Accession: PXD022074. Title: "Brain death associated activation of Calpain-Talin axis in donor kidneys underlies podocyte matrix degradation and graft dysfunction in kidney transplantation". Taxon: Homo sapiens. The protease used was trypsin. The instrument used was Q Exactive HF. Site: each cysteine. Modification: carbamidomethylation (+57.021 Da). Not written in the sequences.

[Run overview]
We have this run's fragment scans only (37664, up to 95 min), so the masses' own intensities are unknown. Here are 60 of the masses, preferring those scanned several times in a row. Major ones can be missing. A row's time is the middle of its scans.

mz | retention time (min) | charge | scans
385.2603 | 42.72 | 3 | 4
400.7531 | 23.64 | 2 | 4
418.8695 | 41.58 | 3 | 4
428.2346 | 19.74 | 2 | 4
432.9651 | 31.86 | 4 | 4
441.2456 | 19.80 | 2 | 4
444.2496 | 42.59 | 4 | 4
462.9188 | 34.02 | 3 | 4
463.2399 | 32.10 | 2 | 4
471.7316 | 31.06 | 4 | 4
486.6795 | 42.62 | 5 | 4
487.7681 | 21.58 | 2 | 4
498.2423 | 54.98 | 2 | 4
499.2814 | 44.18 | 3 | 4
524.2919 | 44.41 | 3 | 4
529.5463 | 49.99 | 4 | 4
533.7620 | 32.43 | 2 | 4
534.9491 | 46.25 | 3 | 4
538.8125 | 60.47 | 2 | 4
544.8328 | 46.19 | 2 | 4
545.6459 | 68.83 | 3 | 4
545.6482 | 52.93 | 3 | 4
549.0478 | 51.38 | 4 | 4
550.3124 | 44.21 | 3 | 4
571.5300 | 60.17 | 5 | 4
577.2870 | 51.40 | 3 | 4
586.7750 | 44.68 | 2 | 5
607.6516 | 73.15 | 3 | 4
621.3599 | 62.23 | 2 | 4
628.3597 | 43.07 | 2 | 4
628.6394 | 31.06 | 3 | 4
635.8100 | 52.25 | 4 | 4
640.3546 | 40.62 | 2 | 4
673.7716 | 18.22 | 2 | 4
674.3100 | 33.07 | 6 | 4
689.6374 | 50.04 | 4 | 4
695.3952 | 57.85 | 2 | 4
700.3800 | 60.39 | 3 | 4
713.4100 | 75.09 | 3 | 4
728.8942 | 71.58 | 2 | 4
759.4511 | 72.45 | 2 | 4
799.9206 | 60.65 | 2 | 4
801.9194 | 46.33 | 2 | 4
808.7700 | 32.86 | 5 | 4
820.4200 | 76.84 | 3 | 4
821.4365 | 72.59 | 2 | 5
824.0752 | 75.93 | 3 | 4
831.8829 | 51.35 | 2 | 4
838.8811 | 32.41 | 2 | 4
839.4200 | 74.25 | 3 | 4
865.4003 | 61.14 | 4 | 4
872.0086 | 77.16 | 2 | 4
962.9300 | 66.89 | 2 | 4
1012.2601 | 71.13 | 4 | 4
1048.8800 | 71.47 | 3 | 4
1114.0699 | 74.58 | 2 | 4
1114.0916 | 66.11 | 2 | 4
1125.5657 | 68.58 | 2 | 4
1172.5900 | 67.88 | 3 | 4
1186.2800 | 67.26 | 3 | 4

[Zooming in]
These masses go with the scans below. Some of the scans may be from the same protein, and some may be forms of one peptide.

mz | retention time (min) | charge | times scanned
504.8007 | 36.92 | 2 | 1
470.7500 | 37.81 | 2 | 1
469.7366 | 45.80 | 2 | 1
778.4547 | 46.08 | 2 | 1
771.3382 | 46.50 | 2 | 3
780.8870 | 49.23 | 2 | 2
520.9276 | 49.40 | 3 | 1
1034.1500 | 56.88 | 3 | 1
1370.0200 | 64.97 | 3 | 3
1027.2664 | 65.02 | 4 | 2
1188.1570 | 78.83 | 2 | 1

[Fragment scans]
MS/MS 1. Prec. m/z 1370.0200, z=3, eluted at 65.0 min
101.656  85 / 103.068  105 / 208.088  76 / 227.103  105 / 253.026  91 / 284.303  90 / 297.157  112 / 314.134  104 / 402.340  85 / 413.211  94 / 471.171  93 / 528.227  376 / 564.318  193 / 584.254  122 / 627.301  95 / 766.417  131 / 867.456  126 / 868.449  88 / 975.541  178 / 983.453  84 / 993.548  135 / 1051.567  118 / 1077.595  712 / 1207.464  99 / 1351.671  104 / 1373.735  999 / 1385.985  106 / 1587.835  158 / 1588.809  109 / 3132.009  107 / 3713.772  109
Peak annotations:
766.42: y6
867.46: y7 +T
1077.60: y9 +PI
1373.74: y12 +PAQ
1587.84: y14 +DV
564.32: b5
993.55: b9
975.54: b9-H2O
227.10: int PE
297.16: int PAQ
314.13: int SEP
471.17: int PEDE
528.23: int PESVD
584.25: int PEDEI
627.30: int PESVDV
Sequences that fit: {"EILHAMGKIPEDEIWQSEPESVDVPAQPITTTFLER at M+2": "55%", "other": "45%"}

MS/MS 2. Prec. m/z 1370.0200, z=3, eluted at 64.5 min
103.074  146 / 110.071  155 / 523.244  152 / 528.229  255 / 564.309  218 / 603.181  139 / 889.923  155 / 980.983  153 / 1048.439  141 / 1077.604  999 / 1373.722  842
Peak annotations:
1077.60: y9
1373.72: y12 +PAQ
564.31: b5
980.98: b17-NH3²⁺
528.23: int PESVD
110.07: imm(H)
Sequences that fit: {"EILHAMGKIPEDEIWQSEPESVDVPAQPITTTFLER at M+2": "55%", "other": "45%"}

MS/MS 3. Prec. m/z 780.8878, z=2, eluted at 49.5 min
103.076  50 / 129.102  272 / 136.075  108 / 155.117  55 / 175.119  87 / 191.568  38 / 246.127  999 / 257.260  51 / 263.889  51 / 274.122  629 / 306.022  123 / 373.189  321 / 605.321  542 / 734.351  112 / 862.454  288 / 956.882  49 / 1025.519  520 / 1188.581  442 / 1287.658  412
Peak annotations:
175.12: y1 +R
605.32: y4 +PFW
734.35: y5 +E
862.45: y6 +K
1025.52: y7 +Y
1188.58: y8 +Y
1287.66: y9 +V
274.12: b2 +CI
373.19: b3 +V
246.13: a2
136.08: imm(Y)
Sequences that fit: {"CIVYYKEPFWR": "99%"}

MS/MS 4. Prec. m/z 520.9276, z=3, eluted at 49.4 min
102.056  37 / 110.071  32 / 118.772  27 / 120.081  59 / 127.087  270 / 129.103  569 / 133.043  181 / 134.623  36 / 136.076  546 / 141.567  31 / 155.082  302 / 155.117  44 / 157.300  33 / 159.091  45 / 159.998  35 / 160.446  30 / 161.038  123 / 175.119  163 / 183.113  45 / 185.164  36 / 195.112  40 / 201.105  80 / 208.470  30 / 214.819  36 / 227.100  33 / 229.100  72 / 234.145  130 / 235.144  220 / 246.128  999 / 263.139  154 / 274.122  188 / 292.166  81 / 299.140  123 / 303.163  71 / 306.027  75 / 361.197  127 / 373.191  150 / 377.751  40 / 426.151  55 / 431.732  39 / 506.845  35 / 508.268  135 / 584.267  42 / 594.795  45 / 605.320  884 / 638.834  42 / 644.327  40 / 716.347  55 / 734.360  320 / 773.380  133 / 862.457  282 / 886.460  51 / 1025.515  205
The same neutral mass as scan 3, in a different charge state and at about the same time. Recurring here: that scan's b2, b3, y1, y4, y5, y6 and y7.
Peak annotations:
175.12: y1 +R
361.20: y2 +W
508.27: y3 +F
605.32: y4 +P
303.16: y4²⁺
734.36: y5 +E
862.46: y6 +K
431.73: y6²⁺
1025.52: y7 +Y
594.80: y8²⁺ +Y
644.33: y9²⁺ +V
274.12: b2 +CI
373.19: b3 +V
716.35: y5-H2O
133.04: a1
246.13: a2
235.14: int VY-CO
263.14: int VY
292.17: int YK
584.27: int YYKE
102.06: imm(E)
120.08: imm(F)
136.08: imm(Y)
159.09: imm(W)
Sequences that fit: {"CIVYYKEPFWR": "99%"}

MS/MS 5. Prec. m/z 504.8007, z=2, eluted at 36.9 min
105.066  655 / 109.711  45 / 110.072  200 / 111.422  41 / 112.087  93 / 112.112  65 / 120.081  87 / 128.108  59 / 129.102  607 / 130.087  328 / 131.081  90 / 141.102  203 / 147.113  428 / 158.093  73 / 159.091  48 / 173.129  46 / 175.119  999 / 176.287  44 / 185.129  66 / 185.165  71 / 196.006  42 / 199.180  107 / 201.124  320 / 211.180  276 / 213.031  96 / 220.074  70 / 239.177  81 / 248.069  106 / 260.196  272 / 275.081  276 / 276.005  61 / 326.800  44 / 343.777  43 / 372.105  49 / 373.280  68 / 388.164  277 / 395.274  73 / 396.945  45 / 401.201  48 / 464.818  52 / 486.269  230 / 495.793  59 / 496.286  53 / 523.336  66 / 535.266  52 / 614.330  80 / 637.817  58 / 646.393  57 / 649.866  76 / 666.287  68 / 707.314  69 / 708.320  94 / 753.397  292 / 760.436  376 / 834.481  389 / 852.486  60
Peak annotations:
175.12: y1 +R
486.27: y4 +PVD
614.33: y5 +Q
239.18: b2 +[Delta:H(2)C(2)]-VL
395.27: b3 +R
523.34: b4 +Q
834.48: b7 +PVD
158.09: y1-NH3
753.40: y6-NH3
211.18: a2
495.79: precursor-H2O²⁺
496.29: precursor-NH3²⁺
112.09: imm(R-NH3)
Sequences that fit: {"[Delta:H(2)C(2)]-VLRQPVDR": "75%", "other": "25%"}

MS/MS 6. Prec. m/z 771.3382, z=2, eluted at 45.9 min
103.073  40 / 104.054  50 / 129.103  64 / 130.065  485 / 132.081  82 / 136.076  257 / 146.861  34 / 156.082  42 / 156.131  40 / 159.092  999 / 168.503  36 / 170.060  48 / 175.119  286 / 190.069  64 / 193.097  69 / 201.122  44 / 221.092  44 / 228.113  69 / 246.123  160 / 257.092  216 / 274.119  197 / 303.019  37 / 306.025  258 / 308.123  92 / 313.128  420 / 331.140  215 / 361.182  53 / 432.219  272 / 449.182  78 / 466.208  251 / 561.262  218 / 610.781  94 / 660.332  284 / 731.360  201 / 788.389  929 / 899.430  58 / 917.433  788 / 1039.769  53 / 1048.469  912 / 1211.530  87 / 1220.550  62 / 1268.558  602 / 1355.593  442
Peak annotations:
175.12: y1 +R
361.18: y3 +GE
432.22: y4 +A
561.26: y5 +E
660.33: y6 +V
731.36: y7 +A
788.39: y8 +G
917.43: y9 +E
1048.47: y10 +M
1211.53: y11 +Y
1268.56: y12 +G
1355.59: y13 +S
274.12: b2 +WS
331.14: b3 +G
899.43: y9-H2O
313.13: b3-H2O
246.12: a2
193.10: int GY-CO
221.09: int GY
308.12: int SGY
104.05: imm(M)
136.08: imm(Y)
159.09: imm(W)
Sequences that fit: {"WSGYMEGAVEAGER": "99%"}

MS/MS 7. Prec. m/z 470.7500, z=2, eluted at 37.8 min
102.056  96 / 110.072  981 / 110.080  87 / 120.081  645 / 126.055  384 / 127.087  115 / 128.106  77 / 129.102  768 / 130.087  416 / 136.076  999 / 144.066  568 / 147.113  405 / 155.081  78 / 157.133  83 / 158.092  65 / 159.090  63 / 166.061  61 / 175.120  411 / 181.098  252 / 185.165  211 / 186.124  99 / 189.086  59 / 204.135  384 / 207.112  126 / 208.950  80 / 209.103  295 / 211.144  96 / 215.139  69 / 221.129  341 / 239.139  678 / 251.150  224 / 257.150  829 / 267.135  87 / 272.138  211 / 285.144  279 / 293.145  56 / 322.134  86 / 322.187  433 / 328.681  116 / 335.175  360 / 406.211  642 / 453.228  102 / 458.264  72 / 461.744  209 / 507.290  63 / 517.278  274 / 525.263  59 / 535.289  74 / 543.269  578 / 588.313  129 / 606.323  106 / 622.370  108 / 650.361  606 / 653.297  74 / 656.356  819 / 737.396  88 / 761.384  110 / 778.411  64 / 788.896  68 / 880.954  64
Peak annotations:
147.11: y1 +K
204.14: y2 +G
335.18: y3 +M
406.21: y4 +A
543.27: y5 +H
272.14: y5²⁺
656.36: y6 +L
328.68: y6²⁺
285.14: b2 +[Acetyl]-EI
535.29: b4 +LH
606.32: b5 +A
129.10: y1-H2O
130.09: y1-NH3
186.12: y2-H2O
267.14: b2-H2O
517.28: b4-H2O
588.31: b5-H2O
144.07: a1
257.15: a2
507.29: a4
461.74: precursor-H2O²⁺
209.10: int HA
251.15: int LH
322.19: int LHA
453.23: int LHAM
102.06: imm(E)
110.07: imm(H)
Sequences that fit: {"[Acetyl]-EILHAMGK": "80%", "other": "20%"}

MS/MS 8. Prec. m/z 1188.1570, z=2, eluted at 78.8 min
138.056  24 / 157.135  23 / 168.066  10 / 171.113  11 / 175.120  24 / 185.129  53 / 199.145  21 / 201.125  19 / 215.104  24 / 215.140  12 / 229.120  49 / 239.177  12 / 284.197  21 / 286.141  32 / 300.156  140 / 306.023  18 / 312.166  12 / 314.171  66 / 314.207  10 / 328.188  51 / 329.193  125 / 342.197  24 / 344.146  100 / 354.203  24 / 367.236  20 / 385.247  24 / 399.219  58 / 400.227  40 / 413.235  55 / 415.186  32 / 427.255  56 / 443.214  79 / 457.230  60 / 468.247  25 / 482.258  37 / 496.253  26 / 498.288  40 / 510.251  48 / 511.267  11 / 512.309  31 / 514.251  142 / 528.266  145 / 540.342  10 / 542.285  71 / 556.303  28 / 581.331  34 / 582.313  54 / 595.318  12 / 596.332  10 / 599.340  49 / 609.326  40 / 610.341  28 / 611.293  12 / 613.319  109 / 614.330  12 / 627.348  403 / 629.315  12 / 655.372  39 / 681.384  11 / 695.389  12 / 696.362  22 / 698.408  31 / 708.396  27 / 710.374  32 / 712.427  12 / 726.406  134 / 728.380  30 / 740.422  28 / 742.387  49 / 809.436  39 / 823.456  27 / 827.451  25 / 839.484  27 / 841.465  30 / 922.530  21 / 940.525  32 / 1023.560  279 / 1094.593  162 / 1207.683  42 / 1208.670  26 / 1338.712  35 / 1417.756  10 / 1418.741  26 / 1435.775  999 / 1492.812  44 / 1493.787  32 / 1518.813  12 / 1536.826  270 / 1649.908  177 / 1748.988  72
Peak annotations:
175.12: y1 +R
329.19: y3 +PG
400.23: y4 +A
627.35: y6 +LN
742.39: y7 +D
1023.56: y10 +PAL
1094.59: y11 +A
1207.68: y12 +L
1338.71: y13 +M
1435.78: y14 +P
1536.83: y15 +T
1649.91: y16 +L
1748.99: y17 +V
185.13: b2 +AL
300.16: b3 +D
413.24: b4 +L
528.27: b5 +D
726.41: b7 +VV
839.48: b8 +L
940.53: b9 +T
312.17: y3-NH3
610.34: y6-NH3
1417.76: y14-H2O
1418.74: y14-NH3
1518.81: y15-H2O
510.25: b5-H2O
609.33: b6-H2O
708.40: b7-H2O
922.53: b9-H2O
157.14: a2
385.25: a4
698.41: a7
199.15: int VV
201.13: int LD-CO
215.10: int DV
215.14: int LT
229.12: int LD
314.17: int DVV
314.21: int VLT
328.19: int LDV
344.15: int DLD
427.26: int LDVV
443.21: int DLDV
457.23: int LDLD
Sequences that fit: {"ALDLDVVLTPMLAPALDLNAPGR": "99%"}

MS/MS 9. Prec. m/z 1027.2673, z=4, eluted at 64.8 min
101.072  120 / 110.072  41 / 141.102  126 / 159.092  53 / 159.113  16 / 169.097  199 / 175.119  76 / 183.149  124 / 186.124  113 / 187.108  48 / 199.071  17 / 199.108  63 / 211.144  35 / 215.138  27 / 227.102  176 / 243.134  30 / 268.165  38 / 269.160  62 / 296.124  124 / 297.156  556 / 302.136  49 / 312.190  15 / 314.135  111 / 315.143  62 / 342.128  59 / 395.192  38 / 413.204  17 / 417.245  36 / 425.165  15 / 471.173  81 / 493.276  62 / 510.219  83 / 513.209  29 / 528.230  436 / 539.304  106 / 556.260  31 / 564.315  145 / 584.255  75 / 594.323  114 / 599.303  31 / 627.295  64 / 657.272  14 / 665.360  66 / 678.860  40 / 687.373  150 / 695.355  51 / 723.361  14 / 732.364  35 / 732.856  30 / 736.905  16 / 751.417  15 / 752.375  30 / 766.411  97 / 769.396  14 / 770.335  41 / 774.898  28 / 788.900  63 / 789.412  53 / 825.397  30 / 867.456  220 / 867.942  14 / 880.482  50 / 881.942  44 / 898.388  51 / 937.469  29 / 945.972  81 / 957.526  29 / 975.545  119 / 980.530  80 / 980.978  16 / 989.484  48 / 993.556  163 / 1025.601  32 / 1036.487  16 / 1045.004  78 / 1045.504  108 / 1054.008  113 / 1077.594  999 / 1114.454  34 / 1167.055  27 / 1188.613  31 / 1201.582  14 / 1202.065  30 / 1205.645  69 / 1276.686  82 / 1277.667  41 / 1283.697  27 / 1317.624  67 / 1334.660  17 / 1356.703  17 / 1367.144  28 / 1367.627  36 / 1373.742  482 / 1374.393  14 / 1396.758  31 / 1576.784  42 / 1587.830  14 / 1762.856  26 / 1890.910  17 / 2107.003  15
Peak annotations:
175.12: y1 +R
417.25: y3 +LE
665.36: y5 +TF
766.41: y6 +T
867.46: y7 +T
980.53: y8 +I
1077.59: y9 +P
539.30: y9²⁺
1205.65: y10 +Q
1276.69: y11 +A
1373.74: y12 +P
687.37: y12²⁺
736.91: y13²⁺ +V
1587.83: y14 +D
243.13: b2 +EI
493.28: b4 +LH
564.32: b5 +A
695.36: b6 +M
752.38: b7 +G
880.48: b8 +K
993.56: b9 +I
1334.66: b12 +PED
732.36: b13²⁺ +E
1576.78: b14 +I
788.90: b14²⁺
1762.86: b15 +W
881.94: b15²⁺
1890.91: b16 +Q
945.97: b16²⁺
989.48: b17²⁺ +S
2107.00: b18 +E
1054.01: b18²⁺
1167.06: b20²⁺ +PE
1317.62: b23²⁺ +SVD
1367.14: b24²⁺ +V
1188.61: y10-NH3
594.32: y10-H2O²⁺
1356.70: y12-NH3
678.86: y12-NH3²⁺
975.55: b9-H2O
723.36: b13-H2O²⁺
937.47: b16-NH3²⁺
980.98: b17-NH3²⁺
1045.00: b18-H2O²⁺
1045.50: b18-NH3²⁺
1201.58: b21-H2O²⁺
1202.07: b21-NH3²⁺
215.14: a2
141.10: int PA-CO
159.11: int SV-CO
169.10: int PA
183.15: int IP-CO
186.12: int GK
187.11: int SV
199.11: int PE-CO
211.14: int IP
227.10: int PE
268.17: int VPA
296.12: int SEP-H2O
297.16: int PAQ
302.14: int SVD
312.19: int PIT
314.14: int SEP
315.14: int WQ
342.13: int PED
413.20: int PESV
471.17: int PEDE
528.23: int PESVD
584.26: int PEDEI
627.30: int PESVDV
770.34: int PEDEIW
101.07: imm(Q)
110.07: imm(H)
159.09: imm(W)
Sequences that fit: {"EILHAMGKIPEDEIWQSEPESVDVPAQPITTTFLER": "99%"}

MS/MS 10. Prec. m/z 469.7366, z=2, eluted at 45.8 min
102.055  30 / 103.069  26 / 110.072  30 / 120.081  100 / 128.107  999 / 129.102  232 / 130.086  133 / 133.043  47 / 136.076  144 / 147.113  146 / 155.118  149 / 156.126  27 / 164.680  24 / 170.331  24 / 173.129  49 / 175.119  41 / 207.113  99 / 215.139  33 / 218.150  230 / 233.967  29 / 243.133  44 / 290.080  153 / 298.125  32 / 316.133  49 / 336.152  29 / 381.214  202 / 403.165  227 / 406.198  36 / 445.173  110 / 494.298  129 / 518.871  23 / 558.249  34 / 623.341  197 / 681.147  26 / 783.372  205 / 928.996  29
Peak annotations:
147.11: y1 +K
218.15: y2 +A
381.21: y3 +Y
494.30: y4 +L
623.34: y5 +E
783.37: y6 +C
316.13: b2 +[Acetyl]-LC
445.17: b3 +E
129.10: y1-H2O
130.09: y1-NH3
298.13: b2-H2O
128.11: a1
215.14: int EL-CO
243.13: int EL
290.08: int CE
403.17: int CEL
406.20: int ELY
102.06: imm(E)
133.04: imm(C(cam))
136.08: imm(Y)
Sequences that fit: {"[Acetyl]-LCELYAK": "45%", "[Acetyl]-ICELYAK": "45%"}
Leucine and isoleucine cannot be told apart here.

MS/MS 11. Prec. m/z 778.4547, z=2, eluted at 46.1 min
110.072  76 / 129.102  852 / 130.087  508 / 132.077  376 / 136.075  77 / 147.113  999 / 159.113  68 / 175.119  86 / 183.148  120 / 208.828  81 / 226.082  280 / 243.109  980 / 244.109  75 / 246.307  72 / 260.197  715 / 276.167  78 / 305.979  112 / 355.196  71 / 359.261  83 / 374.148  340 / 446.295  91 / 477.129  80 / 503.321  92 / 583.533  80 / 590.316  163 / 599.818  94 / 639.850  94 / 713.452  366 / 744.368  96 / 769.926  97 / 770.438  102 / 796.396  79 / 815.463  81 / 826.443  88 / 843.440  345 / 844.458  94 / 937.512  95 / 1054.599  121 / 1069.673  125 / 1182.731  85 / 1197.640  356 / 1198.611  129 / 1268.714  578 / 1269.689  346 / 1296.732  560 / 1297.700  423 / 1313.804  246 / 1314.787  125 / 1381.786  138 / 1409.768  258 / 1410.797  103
Peak annotations:
147.11: y1 +K
260.20: y2 +I
359.26: y3 +V
446.30: y4 +S
503.32: y5 +G
713.45: y7 +PL
1069.67: y10 +TRV
1313.80: y12 +MI
243.11: b2 +NQ
374.15: b3 +M
744.37: b6 +ITR
843.44: b7 +V
1197.64: b11
1296.73: b12 +V
1409.77: b13 +I
129.10: y1-H2O
130.09: y1-NH3
226.08: b2-NH3
590.32: b11-H2O²⁺
639.85: b12-H2O²⁺
1268.71: a12
769.93: precursor-NH3²⁺
355.20: int PLGS
Sequences that fit: {"NQMITRVPLGSVIK": "99%"}

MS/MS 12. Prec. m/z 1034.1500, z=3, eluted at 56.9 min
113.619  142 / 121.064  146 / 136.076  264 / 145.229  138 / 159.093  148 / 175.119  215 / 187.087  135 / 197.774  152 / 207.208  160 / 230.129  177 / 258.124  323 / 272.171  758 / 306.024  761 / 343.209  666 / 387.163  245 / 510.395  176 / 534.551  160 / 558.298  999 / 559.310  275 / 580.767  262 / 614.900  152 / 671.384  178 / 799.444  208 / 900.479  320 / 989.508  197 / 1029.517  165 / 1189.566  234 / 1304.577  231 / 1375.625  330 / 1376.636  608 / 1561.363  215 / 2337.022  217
Peak annotations:
175.12: y1 +R
272.17: y2 +P
343.21: y3 +A
558.30: y5 +SQ
671.38: y6 +L
799.44: y7 +Q
900.48: y8 +T
1029.52: y9 +E
1189.57: y10 +C
1304.58: y11 +D
1375.63: y12 +A
258.12: b2 +AW
387.16: b3 +E
580.77: b10²⁺
230.13: a2
136.08: imm(Y)
159.09: imm(W)
1376.64: y12 isotope
Sequences that fit: {"AWEVNKGTNCVTSYLADCETQLSQAPR at M+2": "90%"}

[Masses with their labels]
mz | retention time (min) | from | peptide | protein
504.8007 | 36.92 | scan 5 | [Delta:H(2)C(2)]-VLRQPVDR (uncertain) | MAOB, if the peptide is right
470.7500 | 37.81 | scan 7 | [Acetyl]-EILHAMGK (uncertain) | MAOB, if the peptide is right
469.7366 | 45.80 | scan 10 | [Acetyl]-LCELYAK (I or L uncertain) | MAOB (or a close relative)
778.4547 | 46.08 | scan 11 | NQMITRVPLGSVIK | MAOB
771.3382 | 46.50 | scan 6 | WSGYMEGAVEAGER | MAOB (or a close relative)
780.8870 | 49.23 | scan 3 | CIVYYKEPFWR | MAOB
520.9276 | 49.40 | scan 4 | CIVYYKEPFWR | MAOB
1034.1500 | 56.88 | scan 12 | AWEVNKGTNCVTSYLADCETQLSQAPR at M+2 | FAAH
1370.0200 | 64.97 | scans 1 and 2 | EILHAMGKIPEDEIWQSEPESVDVPAQPITTTFLER at M+2 (uncertain) | MAOB, if the peptide is right
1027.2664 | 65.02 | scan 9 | EILHAMGKIPEDEIWQSEPESVDVPAQPITTTFLER | MAOB
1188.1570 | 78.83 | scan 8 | ALDLDVVLTPMLAPALDLNAPGR | FAAH

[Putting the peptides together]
- Scans 3, 4, 6, 9, 10 and 11: 5 peptides of Amine oxidase [flavin-containing] B (MAOB, P27338). These scans cover residues 283-307, 364-370, 432-445 and 449-484 of its 520 residues. 2 of the peptides could also come from a close relative. Scans 1, 2, 5 and 7 may belong here too.
- Scans 8 and 12: 2 peptides of Fatty-acid amide hydrolase 1 (FAAH, O00519). These scans cover residues 104-130 and 464-486 of its 579 residues.